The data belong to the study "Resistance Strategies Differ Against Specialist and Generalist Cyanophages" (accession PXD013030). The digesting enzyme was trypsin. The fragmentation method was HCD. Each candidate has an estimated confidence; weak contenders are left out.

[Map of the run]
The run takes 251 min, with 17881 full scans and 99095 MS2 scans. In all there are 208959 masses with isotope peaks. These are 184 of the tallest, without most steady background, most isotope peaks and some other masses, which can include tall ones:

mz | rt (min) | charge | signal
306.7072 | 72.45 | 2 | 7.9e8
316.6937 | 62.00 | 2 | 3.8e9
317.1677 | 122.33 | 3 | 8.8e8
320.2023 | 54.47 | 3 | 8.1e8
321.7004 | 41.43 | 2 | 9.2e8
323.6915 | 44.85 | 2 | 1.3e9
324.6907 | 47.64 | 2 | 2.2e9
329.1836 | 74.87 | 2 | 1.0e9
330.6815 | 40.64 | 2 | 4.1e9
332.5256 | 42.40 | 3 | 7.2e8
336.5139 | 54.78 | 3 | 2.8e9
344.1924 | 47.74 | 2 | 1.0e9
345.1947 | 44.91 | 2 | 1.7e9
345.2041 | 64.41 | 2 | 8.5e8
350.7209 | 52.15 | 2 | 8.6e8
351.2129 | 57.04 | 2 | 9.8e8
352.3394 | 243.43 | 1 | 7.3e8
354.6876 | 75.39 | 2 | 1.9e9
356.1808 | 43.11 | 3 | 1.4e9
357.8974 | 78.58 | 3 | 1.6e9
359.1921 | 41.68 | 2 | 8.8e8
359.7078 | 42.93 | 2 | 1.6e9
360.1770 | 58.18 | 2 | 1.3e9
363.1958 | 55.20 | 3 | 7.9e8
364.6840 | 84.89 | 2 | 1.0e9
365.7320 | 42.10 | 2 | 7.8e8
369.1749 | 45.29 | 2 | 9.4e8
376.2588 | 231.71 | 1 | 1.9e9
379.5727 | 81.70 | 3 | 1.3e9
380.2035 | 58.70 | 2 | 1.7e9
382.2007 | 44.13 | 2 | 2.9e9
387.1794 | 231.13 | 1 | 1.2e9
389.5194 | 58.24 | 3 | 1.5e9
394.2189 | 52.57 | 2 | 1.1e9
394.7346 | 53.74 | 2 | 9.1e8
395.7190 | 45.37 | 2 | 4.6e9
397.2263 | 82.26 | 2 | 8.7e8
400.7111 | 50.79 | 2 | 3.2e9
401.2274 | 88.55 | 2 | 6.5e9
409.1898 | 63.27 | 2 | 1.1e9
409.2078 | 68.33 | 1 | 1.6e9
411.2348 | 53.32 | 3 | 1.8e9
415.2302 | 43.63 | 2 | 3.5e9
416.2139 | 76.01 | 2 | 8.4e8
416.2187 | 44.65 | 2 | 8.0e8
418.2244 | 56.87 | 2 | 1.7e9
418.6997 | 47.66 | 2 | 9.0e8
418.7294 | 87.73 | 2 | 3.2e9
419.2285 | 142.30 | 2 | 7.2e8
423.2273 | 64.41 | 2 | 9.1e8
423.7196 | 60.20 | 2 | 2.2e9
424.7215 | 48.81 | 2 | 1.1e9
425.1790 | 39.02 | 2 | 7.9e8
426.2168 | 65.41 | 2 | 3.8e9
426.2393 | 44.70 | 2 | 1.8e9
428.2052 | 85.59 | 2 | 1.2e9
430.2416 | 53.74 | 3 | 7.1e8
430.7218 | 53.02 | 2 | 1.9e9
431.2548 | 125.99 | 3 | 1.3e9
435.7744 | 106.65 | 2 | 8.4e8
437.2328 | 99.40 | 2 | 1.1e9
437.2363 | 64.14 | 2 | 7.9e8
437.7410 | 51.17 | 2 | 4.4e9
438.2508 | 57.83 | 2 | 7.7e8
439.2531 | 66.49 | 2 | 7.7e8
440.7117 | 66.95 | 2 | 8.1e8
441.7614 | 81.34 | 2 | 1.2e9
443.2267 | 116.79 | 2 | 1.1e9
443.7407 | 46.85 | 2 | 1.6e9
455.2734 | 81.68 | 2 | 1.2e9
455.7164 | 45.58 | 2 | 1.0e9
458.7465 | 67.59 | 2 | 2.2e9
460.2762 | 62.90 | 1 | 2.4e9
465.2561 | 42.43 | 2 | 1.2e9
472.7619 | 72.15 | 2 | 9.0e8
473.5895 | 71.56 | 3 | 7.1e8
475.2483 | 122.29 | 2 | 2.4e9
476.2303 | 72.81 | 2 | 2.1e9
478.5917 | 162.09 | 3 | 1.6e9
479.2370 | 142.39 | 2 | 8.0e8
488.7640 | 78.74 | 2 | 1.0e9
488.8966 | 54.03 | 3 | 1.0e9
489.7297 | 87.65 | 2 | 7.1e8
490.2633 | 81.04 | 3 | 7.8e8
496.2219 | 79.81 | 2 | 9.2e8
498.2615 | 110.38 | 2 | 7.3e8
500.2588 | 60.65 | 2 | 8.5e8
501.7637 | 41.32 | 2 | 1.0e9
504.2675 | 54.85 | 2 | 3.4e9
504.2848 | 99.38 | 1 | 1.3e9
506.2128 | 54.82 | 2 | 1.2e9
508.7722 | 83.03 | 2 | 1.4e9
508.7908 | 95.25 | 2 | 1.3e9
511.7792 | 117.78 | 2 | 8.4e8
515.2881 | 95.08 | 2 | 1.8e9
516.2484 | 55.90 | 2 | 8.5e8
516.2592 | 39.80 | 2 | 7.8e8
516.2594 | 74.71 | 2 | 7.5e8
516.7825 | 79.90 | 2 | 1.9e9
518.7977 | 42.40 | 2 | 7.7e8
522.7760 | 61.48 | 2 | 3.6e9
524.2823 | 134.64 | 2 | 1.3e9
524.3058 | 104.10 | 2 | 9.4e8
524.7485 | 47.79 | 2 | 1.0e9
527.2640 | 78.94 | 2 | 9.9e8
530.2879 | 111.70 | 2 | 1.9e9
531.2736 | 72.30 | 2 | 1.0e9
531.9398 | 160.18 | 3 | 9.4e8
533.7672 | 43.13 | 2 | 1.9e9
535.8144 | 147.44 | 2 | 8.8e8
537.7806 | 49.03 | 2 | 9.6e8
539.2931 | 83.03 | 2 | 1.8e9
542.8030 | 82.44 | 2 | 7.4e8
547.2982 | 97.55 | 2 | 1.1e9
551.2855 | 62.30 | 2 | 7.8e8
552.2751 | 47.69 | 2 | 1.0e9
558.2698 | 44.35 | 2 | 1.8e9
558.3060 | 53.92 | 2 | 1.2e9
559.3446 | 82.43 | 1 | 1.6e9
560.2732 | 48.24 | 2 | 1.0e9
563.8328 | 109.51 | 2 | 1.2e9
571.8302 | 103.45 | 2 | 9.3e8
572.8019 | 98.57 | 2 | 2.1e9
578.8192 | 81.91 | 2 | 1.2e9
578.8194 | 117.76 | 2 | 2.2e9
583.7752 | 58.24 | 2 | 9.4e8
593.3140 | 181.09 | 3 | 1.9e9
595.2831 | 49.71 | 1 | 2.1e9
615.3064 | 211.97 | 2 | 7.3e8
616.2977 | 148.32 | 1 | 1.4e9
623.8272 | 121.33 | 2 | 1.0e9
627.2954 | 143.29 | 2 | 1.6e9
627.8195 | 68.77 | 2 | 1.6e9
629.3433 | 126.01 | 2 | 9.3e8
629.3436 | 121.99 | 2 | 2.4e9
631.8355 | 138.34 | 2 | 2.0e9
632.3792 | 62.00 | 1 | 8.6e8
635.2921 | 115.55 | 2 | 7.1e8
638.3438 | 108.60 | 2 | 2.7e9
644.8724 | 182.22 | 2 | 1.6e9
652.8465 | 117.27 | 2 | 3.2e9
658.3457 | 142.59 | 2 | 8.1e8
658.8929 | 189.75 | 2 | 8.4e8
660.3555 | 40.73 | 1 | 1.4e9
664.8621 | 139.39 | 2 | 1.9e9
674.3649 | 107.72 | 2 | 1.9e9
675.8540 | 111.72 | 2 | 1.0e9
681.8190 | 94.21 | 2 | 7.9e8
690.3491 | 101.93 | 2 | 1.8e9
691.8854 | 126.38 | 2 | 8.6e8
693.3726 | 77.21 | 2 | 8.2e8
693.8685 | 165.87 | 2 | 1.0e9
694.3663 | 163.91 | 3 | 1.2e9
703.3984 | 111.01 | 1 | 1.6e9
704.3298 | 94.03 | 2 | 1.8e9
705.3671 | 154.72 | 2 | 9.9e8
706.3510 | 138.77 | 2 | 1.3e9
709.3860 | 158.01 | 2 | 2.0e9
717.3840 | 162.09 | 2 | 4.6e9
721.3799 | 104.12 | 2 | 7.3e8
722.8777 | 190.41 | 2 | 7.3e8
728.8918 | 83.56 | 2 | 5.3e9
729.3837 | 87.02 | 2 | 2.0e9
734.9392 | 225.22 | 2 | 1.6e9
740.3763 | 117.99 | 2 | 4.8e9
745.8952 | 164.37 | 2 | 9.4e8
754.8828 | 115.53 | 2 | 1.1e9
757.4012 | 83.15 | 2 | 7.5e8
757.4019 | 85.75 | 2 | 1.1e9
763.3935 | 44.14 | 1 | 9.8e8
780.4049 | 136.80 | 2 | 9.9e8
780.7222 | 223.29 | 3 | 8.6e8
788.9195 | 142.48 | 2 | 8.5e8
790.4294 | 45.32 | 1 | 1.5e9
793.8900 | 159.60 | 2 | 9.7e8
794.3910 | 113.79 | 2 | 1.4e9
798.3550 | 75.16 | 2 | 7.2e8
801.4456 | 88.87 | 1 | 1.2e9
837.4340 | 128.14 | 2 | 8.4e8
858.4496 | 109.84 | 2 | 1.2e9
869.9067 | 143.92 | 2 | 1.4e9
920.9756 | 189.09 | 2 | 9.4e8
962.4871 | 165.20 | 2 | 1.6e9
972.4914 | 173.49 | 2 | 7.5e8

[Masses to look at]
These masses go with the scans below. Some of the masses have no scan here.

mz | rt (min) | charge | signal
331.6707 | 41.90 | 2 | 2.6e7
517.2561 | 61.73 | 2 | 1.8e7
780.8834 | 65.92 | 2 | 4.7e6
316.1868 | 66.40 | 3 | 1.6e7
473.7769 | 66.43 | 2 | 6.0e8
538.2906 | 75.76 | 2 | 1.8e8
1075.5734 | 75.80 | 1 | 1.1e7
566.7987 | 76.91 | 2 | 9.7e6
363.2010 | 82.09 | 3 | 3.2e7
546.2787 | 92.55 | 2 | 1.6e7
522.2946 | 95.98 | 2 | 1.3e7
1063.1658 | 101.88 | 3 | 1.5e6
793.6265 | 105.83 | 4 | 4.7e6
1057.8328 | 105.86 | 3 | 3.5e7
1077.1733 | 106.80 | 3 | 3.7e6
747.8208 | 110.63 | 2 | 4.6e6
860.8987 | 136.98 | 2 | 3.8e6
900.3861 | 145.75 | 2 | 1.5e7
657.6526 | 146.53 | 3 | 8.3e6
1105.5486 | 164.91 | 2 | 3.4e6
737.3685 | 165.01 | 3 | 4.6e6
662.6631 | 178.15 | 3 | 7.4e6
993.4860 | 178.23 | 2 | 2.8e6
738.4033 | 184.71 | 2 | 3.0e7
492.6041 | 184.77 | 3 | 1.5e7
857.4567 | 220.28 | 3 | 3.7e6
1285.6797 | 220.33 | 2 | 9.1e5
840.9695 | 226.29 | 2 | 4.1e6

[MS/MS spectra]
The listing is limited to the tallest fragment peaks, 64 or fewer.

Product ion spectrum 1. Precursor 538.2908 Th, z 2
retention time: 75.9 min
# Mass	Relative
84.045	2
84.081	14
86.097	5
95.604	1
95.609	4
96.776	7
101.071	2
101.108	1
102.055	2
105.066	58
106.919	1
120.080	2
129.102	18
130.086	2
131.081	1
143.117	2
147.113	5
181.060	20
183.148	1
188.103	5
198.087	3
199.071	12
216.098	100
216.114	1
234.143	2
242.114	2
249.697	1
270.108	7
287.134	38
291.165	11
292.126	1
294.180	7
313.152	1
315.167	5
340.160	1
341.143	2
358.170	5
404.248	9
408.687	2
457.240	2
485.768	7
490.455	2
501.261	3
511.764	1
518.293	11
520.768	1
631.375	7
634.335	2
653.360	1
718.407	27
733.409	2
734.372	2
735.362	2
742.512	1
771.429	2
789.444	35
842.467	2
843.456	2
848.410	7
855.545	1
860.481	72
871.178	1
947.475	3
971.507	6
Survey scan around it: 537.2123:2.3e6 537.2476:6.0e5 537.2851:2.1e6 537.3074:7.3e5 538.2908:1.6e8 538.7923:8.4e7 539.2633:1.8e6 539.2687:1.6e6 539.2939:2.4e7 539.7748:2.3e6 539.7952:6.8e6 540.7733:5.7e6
Annotated peaks: 216.10 = b2, 860.48 = y9, 287.13 = b3, 789.44 = y8, 718.41 = y7, 129.10 = y1-H2O, 84.08 = immonium K-NH3, 199.07 = b2-NH3, 291.17 = y3, 518.29 = y5, 404.25 = y4, 270.11 = b3-NH3, 485.77 = y10-H2O++, 631.38 = y6, 971.51 = y10-NH3, 147.11 = y1, 86.10 = immonium L/I, 188.10 = a2, 315.17 = int(SIN), 358.17 = b4, 198.09 = b2-H2O, 501.26 = y5-NH3, 843.46 = y9-NH3, 341.14 = b4-NH3, 842.47 = y9-H2O, 130.09 = y1-NH3, 101.07 = immonium Q, 234.14 = y2, 771.43 = y8-H2O, 84.05 = immonium Q-NH3, 340.16 = b4-H2O, 101.11 = immonium K
Top hit: SQAASINIGSK
Conf.: 99%

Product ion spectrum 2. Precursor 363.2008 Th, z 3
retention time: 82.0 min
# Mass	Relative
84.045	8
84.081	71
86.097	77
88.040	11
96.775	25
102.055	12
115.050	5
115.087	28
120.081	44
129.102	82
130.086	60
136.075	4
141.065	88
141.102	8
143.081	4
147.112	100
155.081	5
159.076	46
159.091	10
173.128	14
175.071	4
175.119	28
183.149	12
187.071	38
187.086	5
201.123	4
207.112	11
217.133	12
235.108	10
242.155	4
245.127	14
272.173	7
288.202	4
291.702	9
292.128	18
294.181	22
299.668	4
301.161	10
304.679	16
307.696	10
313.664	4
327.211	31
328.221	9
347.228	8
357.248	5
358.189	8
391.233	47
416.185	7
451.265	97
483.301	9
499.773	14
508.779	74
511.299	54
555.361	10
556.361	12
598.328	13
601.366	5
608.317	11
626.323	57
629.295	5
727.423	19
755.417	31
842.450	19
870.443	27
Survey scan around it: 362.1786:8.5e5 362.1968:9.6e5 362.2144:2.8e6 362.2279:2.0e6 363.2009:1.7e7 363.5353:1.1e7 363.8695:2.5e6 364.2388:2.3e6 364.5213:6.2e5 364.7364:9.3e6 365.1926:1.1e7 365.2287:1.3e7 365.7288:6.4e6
Annotated peaks: 147.11 = y1, 451.27 = y8++, 129.10 = y1-H2O, 86.10 = immonium L/I, 508.78 = y9++, 84.08 = immonium K-NH3, 130.09 = y1-NH3, 391.23 = y3, 159.08 = a2, 120.08 = immonium F, 187.07 = b2, 294.18 = y2, 499.77 = y9-H2O++, 245.13 = int(PF), 217.13 = int(PF-CO), 88.04 = immonium D, 235.11 = b5-H2O++, 301.16 = int(GSR), 416.19 = int(DGSR), 601.37 = y5
Top hit: ADGSRPLPFK
Conf.: 99%

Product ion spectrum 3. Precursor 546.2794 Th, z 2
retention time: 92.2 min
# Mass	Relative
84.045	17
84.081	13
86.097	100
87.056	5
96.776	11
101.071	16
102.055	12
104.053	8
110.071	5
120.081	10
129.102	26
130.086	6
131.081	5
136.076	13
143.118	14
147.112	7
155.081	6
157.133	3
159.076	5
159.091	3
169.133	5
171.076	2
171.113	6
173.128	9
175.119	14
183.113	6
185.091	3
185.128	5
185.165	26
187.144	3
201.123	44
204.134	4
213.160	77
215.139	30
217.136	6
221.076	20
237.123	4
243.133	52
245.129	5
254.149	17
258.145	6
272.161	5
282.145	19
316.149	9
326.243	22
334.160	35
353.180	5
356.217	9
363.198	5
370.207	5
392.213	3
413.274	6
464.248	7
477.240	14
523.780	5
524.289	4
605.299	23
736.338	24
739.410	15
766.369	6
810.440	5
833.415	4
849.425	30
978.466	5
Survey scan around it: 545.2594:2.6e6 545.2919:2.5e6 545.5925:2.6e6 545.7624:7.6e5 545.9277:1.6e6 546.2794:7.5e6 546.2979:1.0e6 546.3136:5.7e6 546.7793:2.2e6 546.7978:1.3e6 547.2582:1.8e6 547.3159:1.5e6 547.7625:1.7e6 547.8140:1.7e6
Annotated peaks: 86.10 = immonium L/I, 243.13 = b2, 849.43 = y7, 215.14 = a2, 736.34 = y6, 605.30 = y5, 84.05 = immonium E-H2O, 101.07 = immonium Q, 477.24 = y4, 175.12 = y1, 102.06 = immonium E, 356.22 = b3, 104.05 = immonium M, 978.47 = y8
Top hit: LELMQSSQR
Conf.: 99%

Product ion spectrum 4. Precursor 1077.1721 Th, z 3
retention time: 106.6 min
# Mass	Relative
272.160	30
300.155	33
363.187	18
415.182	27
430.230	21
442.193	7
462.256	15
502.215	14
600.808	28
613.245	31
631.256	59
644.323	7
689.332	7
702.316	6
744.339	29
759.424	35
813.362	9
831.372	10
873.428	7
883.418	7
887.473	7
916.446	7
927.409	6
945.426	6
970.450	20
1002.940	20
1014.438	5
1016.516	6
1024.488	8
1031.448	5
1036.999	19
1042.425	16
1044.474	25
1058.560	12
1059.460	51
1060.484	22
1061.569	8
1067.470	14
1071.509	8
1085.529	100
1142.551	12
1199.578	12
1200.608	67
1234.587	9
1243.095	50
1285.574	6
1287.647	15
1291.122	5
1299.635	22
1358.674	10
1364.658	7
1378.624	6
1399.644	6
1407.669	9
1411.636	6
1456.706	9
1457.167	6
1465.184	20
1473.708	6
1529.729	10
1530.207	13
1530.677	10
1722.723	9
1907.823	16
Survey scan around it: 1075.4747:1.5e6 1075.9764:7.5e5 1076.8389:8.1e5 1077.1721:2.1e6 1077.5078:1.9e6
Annotated peaks: -
Top hit: unassigned

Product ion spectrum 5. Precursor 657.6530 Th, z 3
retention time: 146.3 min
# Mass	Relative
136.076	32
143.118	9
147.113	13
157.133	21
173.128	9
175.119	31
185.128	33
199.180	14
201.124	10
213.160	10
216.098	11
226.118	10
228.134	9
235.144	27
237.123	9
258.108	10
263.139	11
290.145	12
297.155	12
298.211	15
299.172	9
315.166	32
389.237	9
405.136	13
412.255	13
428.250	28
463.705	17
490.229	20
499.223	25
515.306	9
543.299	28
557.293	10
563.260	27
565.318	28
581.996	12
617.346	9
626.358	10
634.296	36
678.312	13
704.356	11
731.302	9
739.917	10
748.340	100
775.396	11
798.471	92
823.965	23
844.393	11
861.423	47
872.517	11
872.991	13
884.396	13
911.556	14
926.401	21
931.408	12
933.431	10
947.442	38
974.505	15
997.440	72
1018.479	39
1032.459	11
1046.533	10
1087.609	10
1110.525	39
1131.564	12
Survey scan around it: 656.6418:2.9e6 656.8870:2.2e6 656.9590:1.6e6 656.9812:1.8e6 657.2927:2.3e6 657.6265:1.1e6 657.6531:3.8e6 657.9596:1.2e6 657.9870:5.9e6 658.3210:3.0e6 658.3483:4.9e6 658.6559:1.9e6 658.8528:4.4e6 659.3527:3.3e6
Annotated peaks: 748.34 = y6, 997.44 = b9, 861.42 = y7, 1110.53 = b10, 634.30 = y5, 136.08 = immonium Y, 175.12 = y1, 563.26 = y4, 499.22 = b9++, 926.40 = b8, 463.71 = b8++, 298.21 = int(ALL), 974.51 = y8, 412.26 = int(ALLN), 290.15 = y2, 844.39 = y7-NH3, 299.17 = int(LNA)
Top hit: AM(diox)TRYEAAALLNAC(cam)LDR
Conf.: 80%

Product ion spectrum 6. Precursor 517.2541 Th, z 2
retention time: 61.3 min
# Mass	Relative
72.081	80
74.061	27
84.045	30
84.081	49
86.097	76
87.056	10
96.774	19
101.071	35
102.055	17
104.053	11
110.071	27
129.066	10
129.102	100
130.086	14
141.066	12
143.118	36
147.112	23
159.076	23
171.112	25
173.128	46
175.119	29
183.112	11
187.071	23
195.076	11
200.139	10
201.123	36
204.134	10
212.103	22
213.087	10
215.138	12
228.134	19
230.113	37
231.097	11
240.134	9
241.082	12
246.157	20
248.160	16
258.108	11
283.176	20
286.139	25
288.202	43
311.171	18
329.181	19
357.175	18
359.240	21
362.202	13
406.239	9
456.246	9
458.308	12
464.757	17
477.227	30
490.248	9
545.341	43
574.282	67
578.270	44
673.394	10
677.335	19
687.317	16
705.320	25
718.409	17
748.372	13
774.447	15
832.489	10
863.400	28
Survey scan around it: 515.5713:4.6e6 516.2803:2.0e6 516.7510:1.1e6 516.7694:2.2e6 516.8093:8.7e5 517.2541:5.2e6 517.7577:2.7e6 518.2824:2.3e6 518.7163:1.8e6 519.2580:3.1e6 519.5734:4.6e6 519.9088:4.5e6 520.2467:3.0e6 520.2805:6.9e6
Annotated peaks: 129.10 = y1-H2O, 72.08 = immonium V, 574.28 = y6, 84.08 = immonium K-NH3, 230.11 = b3, 101.07 = a2, 477.23 = y5, 74.06 = immonium T, 705.32 = y7, 147.11 = y1, 212.10 = b3-H2O, 329.18 = b4, 311.17 = b4-H2O, 687.32 = y7-H2O, 130.09 = y1-NH3, 362.20 = y4, 104.05 = immonium M, 204.13 = y2, 129.07 = b2
Top hit: GATVMPN(deam)GTGK
Conf.: 99%

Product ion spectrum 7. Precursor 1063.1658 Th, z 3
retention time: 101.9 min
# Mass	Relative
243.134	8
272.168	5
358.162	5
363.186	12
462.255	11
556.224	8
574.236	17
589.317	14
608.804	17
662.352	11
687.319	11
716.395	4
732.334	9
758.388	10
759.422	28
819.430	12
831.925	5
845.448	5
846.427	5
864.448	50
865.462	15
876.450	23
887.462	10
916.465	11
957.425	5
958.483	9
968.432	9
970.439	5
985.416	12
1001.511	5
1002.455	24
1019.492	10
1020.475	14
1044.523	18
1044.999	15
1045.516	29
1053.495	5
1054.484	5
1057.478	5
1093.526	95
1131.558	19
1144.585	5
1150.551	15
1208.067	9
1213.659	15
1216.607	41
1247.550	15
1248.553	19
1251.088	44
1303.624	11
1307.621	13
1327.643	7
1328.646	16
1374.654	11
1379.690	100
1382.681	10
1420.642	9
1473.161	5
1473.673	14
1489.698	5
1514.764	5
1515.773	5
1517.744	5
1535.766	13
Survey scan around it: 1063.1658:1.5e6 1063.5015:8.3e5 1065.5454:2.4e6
Annotated peaks: 1093.53 = y21++, 1251.09 = y24++, 1216.61 = y11, 759.42 = y7, 574.24 = b5, 608.80 = y11++, 1150.55 = y22++, 1045.00 = y20++, 1473.67 = y28++ M+1, 1307.62 = y25++, 985.42 = b9-NH3, 363.19 = y3, 462.26 = y4, 1374.65 = y13, 687.32 = b6, 1303.62 = y12, 243.13 = b2, 556.22 = b5-H2O, 1057.48 = p-NH3+++, 1489.70 = y14, 358.16 = b3, 1473.16 = y28++
Top hit: IEDSEISNNPPGSTKEDASP(ox)SEQPTVVSEK
Conf.: 35%

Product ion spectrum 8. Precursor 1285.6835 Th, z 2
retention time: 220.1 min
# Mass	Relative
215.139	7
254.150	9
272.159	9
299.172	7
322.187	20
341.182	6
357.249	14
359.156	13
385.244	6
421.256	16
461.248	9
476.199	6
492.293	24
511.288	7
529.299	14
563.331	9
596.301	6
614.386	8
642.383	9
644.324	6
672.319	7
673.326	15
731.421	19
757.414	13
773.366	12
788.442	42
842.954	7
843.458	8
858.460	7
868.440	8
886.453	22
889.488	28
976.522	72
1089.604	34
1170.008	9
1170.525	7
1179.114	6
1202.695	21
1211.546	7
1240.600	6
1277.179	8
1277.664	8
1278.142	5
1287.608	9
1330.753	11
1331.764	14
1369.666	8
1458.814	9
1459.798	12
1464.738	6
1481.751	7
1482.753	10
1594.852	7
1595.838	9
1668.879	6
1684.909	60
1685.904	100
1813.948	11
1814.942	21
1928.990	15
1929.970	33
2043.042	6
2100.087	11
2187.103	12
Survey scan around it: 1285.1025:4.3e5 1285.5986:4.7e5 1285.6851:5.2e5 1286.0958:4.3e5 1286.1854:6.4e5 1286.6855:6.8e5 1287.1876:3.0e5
Annotated peaks: 1685.90 = y16 M+1, 976.52 = y10, 1684.91 = y16, 788.44 = y8, 1089.60 = y11, 889.49 = y9, 492.29 = y4, 886.45 = b9, 1814.94 = y17 M+1, 1202.70 = y12, 322.19 = y2, 731.42 = y7, 421.26 = y3, 1928.99 = y18, 1331.76 = y13 M+1, 529.30 = b6, 357.25 = a4, 757.41 = b8, 1813.95 = y17, 1330.75 = y13, 1482.75 = b14 M+1, 1458.81 = y14, 642.38 = b7, 563.33 = y5, 254.15 = b3-H2O, 272.16 = b3, 843.46 = y16++ M+1, 868.44 = b9-H2O, 614.39 = a7, 1277.18 = p-NH3++, 858.46 = a9, 1481.75 = b14, 1594.85 = b15, 511.29 = b6-H2O, 215.14 = b2, 842.95 = y16++, 1464.74 = b14-NH3, 1240.60 = b12, 385.24 = b4, 596.30 = int(PEQQL)
Top hit: ITGISGLDEPEQQLLSTGPAAAVFR
Conf.: 90%

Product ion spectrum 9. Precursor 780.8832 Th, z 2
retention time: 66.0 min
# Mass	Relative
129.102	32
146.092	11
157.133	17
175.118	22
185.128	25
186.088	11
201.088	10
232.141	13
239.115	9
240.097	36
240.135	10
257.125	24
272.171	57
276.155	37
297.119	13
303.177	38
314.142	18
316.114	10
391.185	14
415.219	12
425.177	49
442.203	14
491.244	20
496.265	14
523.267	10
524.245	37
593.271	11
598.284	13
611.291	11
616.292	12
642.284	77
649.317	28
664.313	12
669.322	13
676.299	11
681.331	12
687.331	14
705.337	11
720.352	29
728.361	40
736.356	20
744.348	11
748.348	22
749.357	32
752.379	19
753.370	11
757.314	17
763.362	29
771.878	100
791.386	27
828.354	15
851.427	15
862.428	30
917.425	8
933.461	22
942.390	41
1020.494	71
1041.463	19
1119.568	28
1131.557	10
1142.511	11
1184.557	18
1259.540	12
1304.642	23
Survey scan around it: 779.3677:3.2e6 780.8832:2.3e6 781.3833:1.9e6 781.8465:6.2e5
Annotated peaks: 771.88 = p-H2O++, 1020.49 = y11, 425.18 = b4-NH3, 276.16 = y2, 524.25 = b5-NH3, 240.10 = b2-NH3, 862.43 = y9, 720.35 = y7, 1119.57 = y12, 649.32 = y6, 791.39 = y8, 257.13 = b2, 1304.64 = y14, 933.46 = y10, 491.24 = y4, 314.14 = b3, 442.20 = b4, 297.12 = b3-NH3, 681.33 = b7-H2O, 186.09 = int(QG), 523.27 = b5-H2O, 239.12 = b2-H2O
Top hit: QQGQVSAAAASASQKE
Conf.: 99%

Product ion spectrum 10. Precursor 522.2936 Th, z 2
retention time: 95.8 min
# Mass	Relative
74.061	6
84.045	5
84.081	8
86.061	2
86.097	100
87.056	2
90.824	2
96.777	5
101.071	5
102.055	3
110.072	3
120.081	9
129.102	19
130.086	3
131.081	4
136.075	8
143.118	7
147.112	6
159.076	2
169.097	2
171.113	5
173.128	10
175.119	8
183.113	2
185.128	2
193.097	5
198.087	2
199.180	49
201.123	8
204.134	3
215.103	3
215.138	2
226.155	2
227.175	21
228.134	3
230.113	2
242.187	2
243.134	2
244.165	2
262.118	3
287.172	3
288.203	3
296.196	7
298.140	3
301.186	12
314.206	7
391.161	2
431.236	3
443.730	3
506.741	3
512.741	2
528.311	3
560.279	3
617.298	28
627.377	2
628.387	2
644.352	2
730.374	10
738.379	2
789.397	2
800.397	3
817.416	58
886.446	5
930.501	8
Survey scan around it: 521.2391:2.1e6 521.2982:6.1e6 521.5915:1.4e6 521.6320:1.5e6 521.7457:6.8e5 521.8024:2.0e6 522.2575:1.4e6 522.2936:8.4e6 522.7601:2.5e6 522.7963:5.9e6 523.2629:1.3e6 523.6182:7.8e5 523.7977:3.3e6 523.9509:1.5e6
Annotated peaks: 86.10 = immonium L/I, 817.42 = y7, 199.18 = a2, 617.30 = y5, 227.18 = b2, 173.13 = int(LS-CO), 175.12 = y1, 201.12 = int(LS), 930.50 = y8, 314.21 = b3, 143.12 = int(LG-CO), 296.20 = b3-H2O, 101.07 = immonium Q, 171.11 = int(LG), 84.05 = immonium E-H2O, 102.06 = immonium E, 431.24 = y3, 560.28 = y4, 800.40 = y7-NH3, 183.11 = int(LS-H2O)
Top hit: ILSLGEQQR
Conf.: 99%

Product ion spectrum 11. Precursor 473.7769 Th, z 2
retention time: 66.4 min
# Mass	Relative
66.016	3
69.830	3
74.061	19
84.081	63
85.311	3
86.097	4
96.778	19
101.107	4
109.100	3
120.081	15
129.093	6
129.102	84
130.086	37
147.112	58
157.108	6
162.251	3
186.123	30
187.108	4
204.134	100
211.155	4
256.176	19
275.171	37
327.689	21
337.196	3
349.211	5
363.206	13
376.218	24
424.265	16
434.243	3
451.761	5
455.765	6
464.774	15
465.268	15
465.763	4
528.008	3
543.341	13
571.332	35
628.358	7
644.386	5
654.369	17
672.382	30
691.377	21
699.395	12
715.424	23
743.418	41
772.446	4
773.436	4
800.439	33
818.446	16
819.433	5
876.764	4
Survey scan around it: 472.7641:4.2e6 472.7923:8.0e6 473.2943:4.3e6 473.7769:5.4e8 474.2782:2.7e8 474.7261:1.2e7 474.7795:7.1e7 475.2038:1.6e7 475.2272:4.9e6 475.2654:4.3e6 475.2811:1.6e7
Annotated peaks: 204.13 = y2, 129.10 = y1-H2O, 84.08 = immonium K-NH3, 147.11 = y1, 743.42 = b7, 130.09 = y1-NH3, 275.17 = y3, 571.33 = b5, 800.44 = b8, 186.12 = y2-H2O, 672.38 = b6, 376.22 = y4, 715.42 = a7, 691.38 = y7, 327.69 = b6-H2O++, 256.18 = b2, 74.06 = immonium T, 654.37 = b6-H2O, 424.27 = b4, 120.08 = immonium F, 464.77 = p-H2O++, 363.21 = b7-H2O++, 543.34 = a5, 644.39 = a6, 772.45 = a8, 187.11 = y2-NH3, 101.11 = immonium K
Top hit: RVPAFTAGK
Conf.: 99%

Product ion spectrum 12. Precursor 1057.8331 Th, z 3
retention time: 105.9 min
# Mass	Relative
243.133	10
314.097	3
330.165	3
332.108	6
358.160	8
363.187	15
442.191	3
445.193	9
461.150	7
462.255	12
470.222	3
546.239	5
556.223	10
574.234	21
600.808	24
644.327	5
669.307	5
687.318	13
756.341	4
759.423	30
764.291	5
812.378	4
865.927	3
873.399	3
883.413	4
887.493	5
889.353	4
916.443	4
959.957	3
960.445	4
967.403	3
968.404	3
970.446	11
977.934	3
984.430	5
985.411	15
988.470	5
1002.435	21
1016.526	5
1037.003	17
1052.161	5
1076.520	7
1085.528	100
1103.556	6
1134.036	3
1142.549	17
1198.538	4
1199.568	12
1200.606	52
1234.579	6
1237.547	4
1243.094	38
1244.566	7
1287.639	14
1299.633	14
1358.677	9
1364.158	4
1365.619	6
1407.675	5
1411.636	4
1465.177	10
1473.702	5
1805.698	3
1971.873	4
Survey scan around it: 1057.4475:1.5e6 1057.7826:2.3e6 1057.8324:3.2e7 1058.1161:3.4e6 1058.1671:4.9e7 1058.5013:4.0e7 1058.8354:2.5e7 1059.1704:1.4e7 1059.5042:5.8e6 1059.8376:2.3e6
Annotated peaks: 1085.53 = y21++, 1200.61 = y11, 1243.09 = y24++, 759.42 = y7, 600.81 = y11++, 574.23 = b5, 1002.44 = b9, 1142.55 = y22++, 1037.00 = y20++, 363.19 = y3, 985.41 = b9-NH3, 1299.63 = y25++, 1287.64 = y12, 687.32 = b6, 1199.57 = y23++, 462.26 = y4, 556.22 = b5-H2O, 243.13 = b2, 1465.18 = y28++, 445.19 = b4, 1358.68 = y13, 358.16 = b3, 1076.52 = y21-H2O++, 461.15 = int(EDSE), 1103.56 = y10, 1234.58 = y24-NH3++, 332.11 = int(EDS), 1052.16 = p-NH3+++, 644.33 = y12++, 984.43 = b9-H2O, 988.47 = y19++, 1407.68 = y27++, 1016.53 = y9, 1473.70 = y14, 546.24 = a5, 669.31 = b6-H2O, 1971.87 = b19, 916.44 = y17++, 1364.16 = y26++, 756.34 = b7-H2O, 314.10 = int(EDS-H2O), 977.93 = b19-NH3++, 865.93 = y16++, 959.96 = y18++, 330.17 = a3, 442.19 = int(PSEQ), 1134.04 = y22-NH3++
Top hit: IEDSEISNNPPGSTKEDASPSEQPTVVSEK
Conf.: 99%

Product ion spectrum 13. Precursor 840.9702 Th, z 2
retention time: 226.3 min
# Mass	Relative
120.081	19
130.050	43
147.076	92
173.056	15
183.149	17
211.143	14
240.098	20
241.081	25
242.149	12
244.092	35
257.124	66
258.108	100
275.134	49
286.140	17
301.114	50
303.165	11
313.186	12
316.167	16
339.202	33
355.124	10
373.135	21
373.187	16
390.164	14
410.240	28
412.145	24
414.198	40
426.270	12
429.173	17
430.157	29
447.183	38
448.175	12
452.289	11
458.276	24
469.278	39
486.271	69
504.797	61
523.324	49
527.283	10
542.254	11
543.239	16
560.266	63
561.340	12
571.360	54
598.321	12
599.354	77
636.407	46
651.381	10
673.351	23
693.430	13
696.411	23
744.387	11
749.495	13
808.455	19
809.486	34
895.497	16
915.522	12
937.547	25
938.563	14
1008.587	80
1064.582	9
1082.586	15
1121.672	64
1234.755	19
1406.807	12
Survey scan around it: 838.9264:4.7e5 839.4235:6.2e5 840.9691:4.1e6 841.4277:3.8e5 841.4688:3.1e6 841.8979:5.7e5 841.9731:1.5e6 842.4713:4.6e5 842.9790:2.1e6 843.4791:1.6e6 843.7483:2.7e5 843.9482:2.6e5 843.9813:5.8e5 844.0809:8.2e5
Annotated peaks: 258.11 = y2-NH3, 147.08 = y1, 1008.59 = b10, 599.35 = b6, 486.27 = b5, 257.12 = y2-H2O, 1121.67 = b11, 560.27 = y5, 571.36 = a6, 301.11 = int(GDQ), 523.32 = int(PIQAL), 275.13 = y2, 636.41 = int(PIQALL), 130.05 = y1-NH3, 414.20 = int(LGDQ), 447.18 = y4, 244.09 = int(DQ), 809.49 = b8, 339.20 = int(PIQ), 430.16 = y4-NH3, 410.24 = int(PIQA), 937.55 = b9, 458.28 = a5, 696.41 = b7, 673.35 = y6, 373.14 = y3-NH3, 120.08 = immonium F, 1234.76 = b12, 429.17 = y4-H2O, 183.15 = a2, 286.14 = int(LGD), 316.17 = int(PFA), 373.19 = int(PFAG), 543.24 = y5-NH3, 173.06 = int(GD), 1082.59 = y10, 211.14 = b2, 390.16 = y3, 1406.81 = b14, 313.19 = int(IQA), 242.15 = int(IQ), 426.27 = int(IQAL), 542.25 = y5-H2O, 452.29 = int(LPIQ), 744.39 = y7, 1064.58 = y10-H2O
Top hit: LPFAGLPIQALLGDQQ
Conf.: 99%

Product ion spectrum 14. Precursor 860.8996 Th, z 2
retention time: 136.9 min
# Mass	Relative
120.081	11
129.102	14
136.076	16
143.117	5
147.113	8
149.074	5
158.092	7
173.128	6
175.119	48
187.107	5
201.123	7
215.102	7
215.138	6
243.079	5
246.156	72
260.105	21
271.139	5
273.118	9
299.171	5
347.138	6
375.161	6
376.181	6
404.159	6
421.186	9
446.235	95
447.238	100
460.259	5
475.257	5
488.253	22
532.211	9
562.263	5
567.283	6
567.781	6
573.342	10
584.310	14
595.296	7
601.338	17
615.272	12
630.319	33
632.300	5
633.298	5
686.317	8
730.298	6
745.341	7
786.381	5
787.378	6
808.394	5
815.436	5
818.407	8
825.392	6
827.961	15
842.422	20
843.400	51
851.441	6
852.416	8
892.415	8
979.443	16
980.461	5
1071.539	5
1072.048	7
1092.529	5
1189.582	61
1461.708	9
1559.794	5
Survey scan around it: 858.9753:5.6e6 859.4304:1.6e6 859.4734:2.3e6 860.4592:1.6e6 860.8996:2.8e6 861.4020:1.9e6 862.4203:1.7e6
Annotated peaks: 1189.58 = y11, 175.12 = y1, 630.32 = y6, 260.11 = b2, 979.44 = y9, 120.08 = immonium F, 532.21 = b5, 273.12 = int(QSG), 1461.71 = y14, 892.42 = y8, 595.30 = y11++, 745.34 = y7, 158.09 = y1-NH3, 347.14 = b3, 404.16 = b4, 786.38 = y15-H2O++, 1092.53 = y10, 243.08 = b2-NH3
Top hit: MQSGQPLSFDPEAASR
Conf.: 99%

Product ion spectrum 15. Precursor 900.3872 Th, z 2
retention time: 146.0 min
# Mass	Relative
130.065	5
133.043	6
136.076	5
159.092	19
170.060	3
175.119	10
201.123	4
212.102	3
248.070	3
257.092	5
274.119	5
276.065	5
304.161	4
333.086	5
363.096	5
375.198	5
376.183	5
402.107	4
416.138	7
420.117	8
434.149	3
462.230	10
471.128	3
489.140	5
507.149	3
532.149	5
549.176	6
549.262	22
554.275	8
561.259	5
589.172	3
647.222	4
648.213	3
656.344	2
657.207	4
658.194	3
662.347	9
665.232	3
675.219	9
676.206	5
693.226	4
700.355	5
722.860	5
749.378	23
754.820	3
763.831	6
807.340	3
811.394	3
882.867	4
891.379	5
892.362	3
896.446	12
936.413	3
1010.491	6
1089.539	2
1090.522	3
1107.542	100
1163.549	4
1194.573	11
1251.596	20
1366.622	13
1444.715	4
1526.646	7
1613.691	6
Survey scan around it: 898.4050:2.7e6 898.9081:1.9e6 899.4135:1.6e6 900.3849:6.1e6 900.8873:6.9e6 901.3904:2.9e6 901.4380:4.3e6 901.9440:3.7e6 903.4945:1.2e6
Annotated peaks: 1107.54 = y10, 749.38 = y7, 549.26 = y5, 1251.60 = y12, 159.09 = immonium W, 1366.62 = y13, 896.45 = y8, 1194.57 = y11, 175.12 = y1, 462.23 = y4, 675.22 = b6-H2O, 662.35 = y6, 420.12 = int(SC(cam)DG), 554.28 = y10++, 416.14 = b3-H2O, 1526.65 = y14, 1613.69 = y15, 763.83 = y14++, 549.18 = b4, 133.04 = immonium C(cam), 1010.49 = y9, 276.07 = int(C(cam)D), 274.12 = b2, 891.38 = p-H2O++, 375.20 = y3, 333.09 = int(C(cam)DG), 363.10 = int(SC(cam)D), 693.23 = b6, 304.16 = y2, 201.12 = int(SL), 1090.52 = y10-NH3, 807.34 = y15++, 665.23 = a6, 434.15 = b3, 754.82 = y14-H2O++, 212.10 = int(PN), 248.07 = int(SC(cam)), 1089.54 = y10-H2O
Top hit: WSC(cam)DGSPNFSLSSAER
Conf.: 99%

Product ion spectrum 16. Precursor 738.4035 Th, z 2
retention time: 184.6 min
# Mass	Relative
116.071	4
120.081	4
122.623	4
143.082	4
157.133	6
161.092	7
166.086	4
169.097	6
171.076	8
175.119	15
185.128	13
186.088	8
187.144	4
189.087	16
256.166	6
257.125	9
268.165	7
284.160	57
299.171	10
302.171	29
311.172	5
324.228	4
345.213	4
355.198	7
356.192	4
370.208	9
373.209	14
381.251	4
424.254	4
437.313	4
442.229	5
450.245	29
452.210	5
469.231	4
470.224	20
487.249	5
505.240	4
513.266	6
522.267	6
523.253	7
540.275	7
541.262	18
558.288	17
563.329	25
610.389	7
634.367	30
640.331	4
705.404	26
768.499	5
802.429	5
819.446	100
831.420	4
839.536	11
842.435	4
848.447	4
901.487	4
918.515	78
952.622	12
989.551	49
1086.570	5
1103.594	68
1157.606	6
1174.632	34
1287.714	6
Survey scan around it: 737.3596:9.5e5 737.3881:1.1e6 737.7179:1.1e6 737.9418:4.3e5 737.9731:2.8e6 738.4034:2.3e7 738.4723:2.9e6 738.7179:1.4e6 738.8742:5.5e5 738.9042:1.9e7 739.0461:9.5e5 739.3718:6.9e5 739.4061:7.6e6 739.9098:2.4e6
Annotated peaks: 819.45 = y7, 918.52 = y8, 1103.59 = y10, 284.16 = b3-H2O, 989.55 = y9, 1174.63 = y11, 634.37 = y5, 302.17 = b3, 450.25 = y3, 705.40 = y6, 563.33 = y4, 470.22 = b5-NH3, 541.26 = b6-NH3, 558.29 = b6, 189.09 = b2, 175.12 = y1, 373.21 = b4, 185.13 = int(LA), 299.17 = int(LAN), 370.21 = int(LANA), 257.13 = int(ANA), 186.09 = int(AN), 171.08 = b2-H2O, 540.28 = b6-H2O, 161.09 = a2, 355.20 = b4-H2O, 157.13 = int(LA-CO), 1287.71 = y12, 1157.61 = y11-NH3, 256.17 = int(AAL), 1086.57 = y10-NH3, 487.25 = b5, 901.49 = y8-NH3, 356.19 = int(ANAV), 120.08 = immonium F, 640.33 = b7-NH3, 143.08 = int(AA), 345.21 = a4, 842.44 = b9
Top hit: STLANAVNAALFQR
Conf.: 99%

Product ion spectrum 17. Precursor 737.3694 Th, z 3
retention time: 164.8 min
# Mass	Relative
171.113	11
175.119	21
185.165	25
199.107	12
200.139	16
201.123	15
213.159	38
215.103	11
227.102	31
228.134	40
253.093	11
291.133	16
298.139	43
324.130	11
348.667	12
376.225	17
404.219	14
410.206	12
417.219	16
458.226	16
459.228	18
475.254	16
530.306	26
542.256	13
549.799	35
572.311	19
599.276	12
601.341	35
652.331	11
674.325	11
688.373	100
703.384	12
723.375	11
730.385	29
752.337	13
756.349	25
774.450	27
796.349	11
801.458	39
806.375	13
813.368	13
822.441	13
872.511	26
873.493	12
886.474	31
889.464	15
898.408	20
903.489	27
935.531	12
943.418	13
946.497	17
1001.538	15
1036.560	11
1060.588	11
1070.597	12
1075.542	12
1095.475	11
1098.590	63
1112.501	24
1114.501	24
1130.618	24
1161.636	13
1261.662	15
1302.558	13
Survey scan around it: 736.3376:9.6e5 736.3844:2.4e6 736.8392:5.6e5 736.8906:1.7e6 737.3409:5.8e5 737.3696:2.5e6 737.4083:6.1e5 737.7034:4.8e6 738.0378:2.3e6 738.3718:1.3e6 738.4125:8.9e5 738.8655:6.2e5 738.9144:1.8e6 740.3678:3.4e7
Annotated peaks: 688.37 = y6, 1098.59 = y10, 298.14 = int(APE), 801.46 = y7, 549.80 = y10++, 601.34 = y5, 530.31 = y4, 756.35 = b8, 1112.50 = b12, 175.12 = y1, 417.22 = y3, 1001.54 = y9, 813.37 = b9, 542.26 = int(PSSGNV), 1095.48 = b12-NH3, 215.10 = b2, 796.35 = b9-NH3
Top hit: VDPSSGNVGPMAPEAISALQNR
Conf.: 99%

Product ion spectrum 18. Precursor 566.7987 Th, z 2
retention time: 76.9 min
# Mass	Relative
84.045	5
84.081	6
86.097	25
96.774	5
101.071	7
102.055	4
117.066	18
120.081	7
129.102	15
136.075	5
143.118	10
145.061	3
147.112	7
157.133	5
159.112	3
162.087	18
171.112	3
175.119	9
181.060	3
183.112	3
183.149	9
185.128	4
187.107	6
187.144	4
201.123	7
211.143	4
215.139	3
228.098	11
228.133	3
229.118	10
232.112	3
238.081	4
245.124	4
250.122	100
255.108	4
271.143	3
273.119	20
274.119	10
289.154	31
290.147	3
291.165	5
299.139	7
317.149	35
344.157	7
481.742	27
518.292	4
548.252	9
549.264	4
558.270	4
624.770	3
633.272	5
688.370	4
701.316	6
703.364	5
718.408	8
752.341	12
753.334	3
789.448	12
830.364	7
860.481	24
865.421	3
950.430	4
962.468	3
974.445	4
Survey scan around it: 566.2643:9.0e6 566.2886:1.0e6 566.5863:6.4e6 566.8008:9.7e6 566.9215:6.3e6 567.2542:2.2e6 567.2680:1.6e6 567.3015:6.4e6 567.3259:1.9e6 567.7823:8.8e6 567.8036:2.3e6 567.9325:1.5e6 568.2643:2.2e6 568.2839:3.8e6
Against scan 1, the neutral mass is about 57.02 Da heavier. Recurring here: scan 1's y1, y3, y5, y7, y8 and y9. Shifted by that mass: scan 1's b2 to 273.12, b3 to 344.16.
Annotated peaks: 86.10 = immonium L/I, 860.48 = y9, 273.12 = b2, 117.07 = a1, 129.10 = y1-H2O, 789.45 = y8, 718.41 = y7, 147.11 = y1, 101.07 = immonium Q, 344.16 = b3, 84.08 = immonium K-NH3, 291.17 = y3, 84.05 = immonium Q-NH3, 255.11 = b2-H2O, 518.29 = y5, 245.12 = a2, 145.06 = b1
Top hit: (cam)-SQAASINIGSK
Conf.: 85%

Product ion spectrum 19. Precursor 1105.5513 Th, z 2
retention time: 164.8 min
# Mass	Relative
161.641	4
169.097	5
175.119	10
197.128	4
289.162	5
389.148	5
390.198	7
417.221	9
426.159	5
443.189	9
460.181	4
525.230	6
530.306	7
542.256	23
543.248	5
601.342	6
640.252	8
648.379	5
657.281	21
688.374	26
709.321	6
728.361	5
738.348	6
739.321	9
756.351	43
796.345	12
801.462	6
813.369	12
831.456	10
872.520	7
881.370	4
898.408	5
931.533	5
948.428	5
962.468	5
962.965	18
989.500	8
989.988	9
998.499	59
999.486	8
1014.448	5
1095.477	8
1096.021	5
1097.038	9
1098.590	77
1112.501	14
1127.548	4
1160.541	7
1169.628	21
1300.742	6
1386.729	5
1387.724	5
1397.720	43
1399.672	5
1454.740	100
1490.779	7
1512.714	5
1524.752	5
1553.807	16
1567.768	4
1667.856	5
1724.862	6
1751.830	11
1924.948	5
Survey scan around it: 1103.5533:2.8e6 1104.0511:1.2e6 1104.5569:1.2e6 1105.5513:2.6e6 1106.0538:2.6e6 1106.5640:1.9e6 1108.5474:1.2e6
Same neutral mass as scan 17, in a different charge state and at about the same time. Shared peaks include scan 17's b12, y1, y3, y4, y5, y6, y7 and y10.
Annotated peaks: 1454.74 = y14, 1098.59 = y10, 998.50 = y20++, 1397.72 = y13, 756.35 = b8, 688.37 = y6, 542.26 = int(PSSGNV), 657.28 = b7, 1169.63 = y11, 1553.81 = y15, 1112.50 = b12, 796.35 = b9-NH3, 813.37 = b9, 175.12 = y1, 989.99 = y20-NH3++, 1097.04 = p-NH3++, 417.22 = y3, 443.19 = int(PSSGN), 739.32 = b8-NH3, 640.25 = b7-NH3, 1095.48 = b12-NH3, 989.50 = y20-H2O++, 530.31 = y4, 801.46 = y7, 525.23 = b6-H2O, 738.35 = b8-H2O, 601.34 = y5, 1724.86 = y17, 1667.86 = y16, 289.16 = y2, 728.36 = a8, 169.10 = int(AP)
Top hit: VDPSSGNVGPMAPEAISALQNR
Conf.: 99%

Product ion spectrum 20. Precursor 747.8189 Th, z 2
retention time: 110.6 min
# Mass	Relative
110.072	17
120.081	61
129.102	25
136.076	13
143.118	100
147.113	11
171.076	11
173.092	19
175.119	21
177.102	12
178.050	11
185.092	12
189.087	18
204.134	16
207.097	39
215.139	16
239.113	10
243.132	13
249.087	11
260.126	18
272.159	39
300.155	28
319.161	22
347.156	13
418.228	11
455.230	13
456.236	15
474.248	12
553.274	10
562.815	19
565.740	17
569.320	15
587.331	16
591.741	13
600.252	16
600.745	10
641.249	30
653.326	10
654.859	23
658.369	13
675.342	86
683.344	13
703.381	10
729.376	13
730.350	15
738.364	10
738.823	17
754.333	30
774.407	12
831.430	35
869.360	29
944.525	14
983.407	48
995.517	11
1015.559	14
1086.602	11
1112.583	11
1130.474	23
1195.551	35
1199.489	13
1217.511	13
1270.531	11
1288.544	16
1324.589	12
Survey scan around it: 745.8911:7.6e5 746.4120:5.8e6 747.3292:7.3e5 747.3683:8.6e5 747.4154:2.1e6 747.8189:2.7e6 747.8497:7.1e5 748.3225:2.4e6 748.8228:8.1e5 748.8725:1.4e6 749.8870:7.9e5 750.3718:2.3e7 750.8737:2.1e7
Annotated peaks: 120.08 = immonium F, 983.41 = b9, 207.10 = y2, 754.33 = b7, 641.25 = b6, 869.36 = b8, 1130.47 = b10, 260.13 = y3-H2O, 189.09 = y2-H2O, 738.82 = p-H2O++, 110.07 = immonium H, 565.74 = b10++, 600.25 = b11-H2O++, 1288.54 = b12, 1199.49 = b11-H2O, 347.16 = y4-H2O, 1217.51 = b11, 1270.53 = b12-H2O, 600.75 = b11-NH3++, 239.11 = b2
Top hit: HTDATDIDNFSATS
Conf.: 99%

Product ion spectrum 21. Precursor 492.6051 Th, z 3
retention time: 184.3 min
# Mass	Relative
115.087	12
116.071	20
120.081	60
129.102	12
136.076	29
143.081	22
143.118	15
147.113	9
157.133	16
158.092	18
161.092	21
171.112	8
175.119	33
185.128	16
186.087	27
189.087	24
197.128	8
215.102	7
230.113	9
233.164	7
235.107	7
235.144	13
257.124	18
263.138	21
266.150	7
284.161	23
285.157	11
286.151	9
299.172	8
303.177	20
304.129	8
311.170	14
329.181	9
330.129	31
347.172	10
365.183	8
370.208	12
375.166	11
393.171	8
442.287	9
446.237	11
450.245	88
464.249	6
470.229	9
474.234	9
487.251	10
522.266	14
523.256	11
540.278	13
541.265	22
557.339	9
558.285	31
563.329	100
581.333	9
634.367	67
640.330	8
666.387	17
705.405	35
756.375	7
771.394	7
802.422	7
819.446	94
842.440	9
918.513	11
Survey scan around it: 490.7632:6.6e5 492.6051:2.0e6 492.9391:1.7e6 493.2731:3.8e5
The same neutral mass as scan 16, in a different charge state and at about the same time. The peaks in common include that scan's b9, y1, y3, y4, y5, y6, y7 and y8.
Annotated peaks: 563.33 = y4, 819.45 = y7, 450.25 = y3, 634.37 = y5, 120.08 = immonium F, 705.41 = y6, 175.12 = y1, 558.29 = b6, 186.09 = int(AN), 189.09 = b2, 284.16 = b3-H2O, 143.08 = int(AA), 541.27 = b6-NH3, 161.09 = a2, 303.18 = y2, 158.09 = y1-NH3, 257.12 = int(ANA), 185.13 = int(LA), 157.13 = int(LA-CO), 143.12 = int(AV-CO), 540.28 = b6-H2O, 115.09 = int(AA-CO), 370.21 = int(LANA), 918.51 = y8, 285.16 = int(NAV), 487.25 = b5, 470.23 = b5-NH3, 286.15 = y2-NH3, 842.44 = b9, 171.11 = int(AV), 640.33 = b7-NH3, 299.17 = int(LAN), 802.42 = y7-NH3, 771.39 = b8
Top hit: STLANAVNAALFQR
Conf.: 99%

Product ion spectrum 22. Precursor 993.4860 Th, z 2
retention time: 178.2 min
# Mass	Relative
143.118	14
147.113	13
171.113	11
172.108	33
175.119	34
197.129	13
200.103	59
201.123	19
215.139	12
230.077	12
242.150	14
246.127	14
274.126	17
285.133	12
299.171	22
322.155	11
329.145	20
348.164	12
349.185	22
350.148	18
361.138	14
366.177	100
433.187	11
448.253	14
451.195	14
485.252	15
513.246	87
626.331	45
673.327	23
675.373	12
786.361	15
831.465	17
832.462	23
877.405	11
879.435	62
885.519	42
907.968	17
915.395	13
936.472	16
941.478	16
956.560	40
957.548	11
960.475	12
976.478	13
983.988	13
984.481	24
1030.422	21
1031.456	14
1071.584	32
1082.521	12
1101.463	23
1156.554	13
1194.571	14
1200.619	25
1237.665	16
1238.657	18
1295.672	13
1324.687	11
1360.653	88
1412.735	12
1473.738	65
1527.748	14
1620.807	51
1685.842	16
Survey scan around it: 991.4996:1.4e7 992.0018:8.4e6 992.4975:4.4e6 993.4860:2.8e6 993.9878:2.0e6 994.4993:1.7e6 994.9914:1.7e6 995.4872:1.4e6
Annotated peaks: 366.18 = b3, 1360.65 = y12, 513.25 = b4, 1473.74 = y13, 879.44 = y15++, 1620.81 = y14, 626.33 = b5, 885.52 = y8, 956.56 = y9, 175.12 = y1, 1071.58 = y10, 1200.62 = y11, 984.48 = p-H2O++, 1101.46 = b9, 349.19 = y3, 1030.42 = b8, 201.12 = a2, 485.25 = a4, 786.36 = b6, 448.25 = y4, 242.15 = int(LQ), 915.40 = b7, 285.13 = int(HF), 348.16 = b3-H2O, 675.37 = y6
Top hit: DLHFIC(cam)EDAPLQVVSSR
Conf.: 90%

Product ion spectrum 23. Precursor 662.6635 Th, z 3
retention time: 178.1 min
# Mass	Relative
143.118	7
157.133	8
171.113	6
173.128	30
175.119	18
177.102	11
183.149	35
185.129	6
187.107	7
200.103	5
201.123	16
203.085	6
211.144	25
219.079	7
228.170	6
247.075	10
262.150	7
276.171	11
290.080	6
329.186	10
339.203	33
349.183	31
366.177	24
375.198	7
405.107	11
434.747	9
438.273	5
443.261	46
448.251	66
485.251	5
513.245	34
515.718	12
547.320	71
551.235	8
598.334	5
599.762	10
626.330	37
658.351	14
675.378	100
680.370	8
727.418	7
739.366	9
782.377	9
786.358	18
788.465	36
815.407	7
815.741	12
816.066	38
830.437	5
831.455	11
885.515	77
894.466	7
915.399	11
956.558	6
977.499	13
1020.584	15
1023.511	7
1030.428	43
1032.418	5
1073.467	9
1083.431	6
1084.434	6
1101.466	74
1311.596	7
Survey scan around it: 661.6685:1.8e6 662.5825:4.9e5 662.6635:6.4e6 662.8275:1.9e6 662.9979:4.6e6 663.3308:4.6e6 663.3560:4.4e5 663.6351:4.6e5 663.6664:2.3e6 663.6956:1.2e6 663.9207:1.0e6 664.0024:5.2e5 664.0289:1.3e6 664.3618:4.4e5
The same neutral mass as scan 22, in a different charge state and at about the same time. The peaks in common include that scan's b8, b9, y1, y3, y4, y6, y8 and y9.
Annotated peaks: 675.38 = y6, 885.52 = y8, 1101.47 = b9, 547.32 = y5, 448.25 = y4, 443.26 = y8++, 1030.43 = b8, 626.33 = b5, 788.47 = y7, 183.15 = int(PL-CO), 513.25 = b4, 339.20 = int(PLQ), 349.18 = y3, 211.14 = int(PL), 366.18 = b3, 786.36 = b6, 175.12 = y1, 201.12 = a2, 658.35 = y6-NH3, 515.72 = b8++, 405.11 = int(C(cam)ED), 915.40 = b7, 329.19 = y6-H2O++, 599.76 = b10++, 434.75 = y8-NH3++, 1073.47 = a9, 551.24 = b9++, 1311.60 = b11, 262.15 = y2, 187.11 = int(VS), 956.56 = y9, 290.08 = int(C(cam)E), 485.25 = a4, 438.27 = int(PLQV), 598.33 = a5
Top hit: DLHFIC(cam)EDAPLQVVSSR
Conf.: 99%

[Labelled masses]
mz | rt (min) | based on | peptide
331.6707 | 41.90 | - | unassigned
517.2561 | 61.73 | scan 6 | GATVMPN(deam)GTGK
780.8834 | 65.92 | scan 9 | QQGQVSAAAASASQKE
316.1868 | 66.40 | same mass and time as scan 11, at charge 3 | RVPAFTAGK
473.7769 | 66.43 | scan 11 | RVPAFTAGK
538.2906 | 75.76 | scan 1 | SQAASINIGSK
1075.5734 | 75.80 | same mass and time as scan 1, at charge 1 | SQAASINIGSK
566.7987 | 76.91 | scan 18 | (cam)-SQAASINIGSK
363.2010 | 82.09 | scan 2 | ADGSRPLPFK
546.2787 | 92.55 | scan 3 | LELMQSSQR
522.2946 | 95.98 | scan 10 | ILSLGEQQR
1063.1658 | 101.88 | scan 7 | IEDSEISNNPPGSTKEDASP(ox)SEQPTVVSEK (only a guess)
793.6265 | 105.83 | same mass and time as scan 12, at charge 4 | IEDSEISNNPPGSTKEDASPSEQPTVVSEK
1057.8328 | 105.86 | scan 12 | IEDSEISNNPPGSTKEDASPSEQPTVVSEK
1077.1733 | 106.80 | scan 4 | unassigned
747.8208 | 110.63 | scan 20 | HTDATDIDNFSATS
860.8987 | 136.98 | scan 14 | MQSGQPLSFDPEAASR
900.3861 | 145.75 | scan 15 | WSC(cam)DGSPNFSLSSAER
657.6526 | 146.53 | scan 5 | AM(diox)TRYEAAALLNAC(cam)LDR (uncertain)
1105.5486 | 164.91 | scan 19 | VDPSSGNVGPMAPEAISALQNR
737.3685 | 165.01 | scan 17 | VDPSSGNVGPMAPEAISALQNR
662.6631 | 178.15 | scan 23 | DLHFIC(cam)EDAPLQVVSSR
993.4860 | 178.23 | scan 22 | DLHFIC(cam)EDAPLQVVSSR
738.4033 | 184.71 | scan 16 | STLANAVNAALFQR
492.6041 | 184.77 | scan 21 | STLANAVNAALFQR
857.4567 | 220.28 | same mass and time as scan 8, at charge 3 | ITGISGLDEPEQQLLSTGPAAAVFR
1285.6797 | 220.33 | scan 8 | ITGISGLDEPEQQLLSTGPAAAVFR
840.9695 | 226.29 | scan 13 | LPFAGLPIQALLGDQQ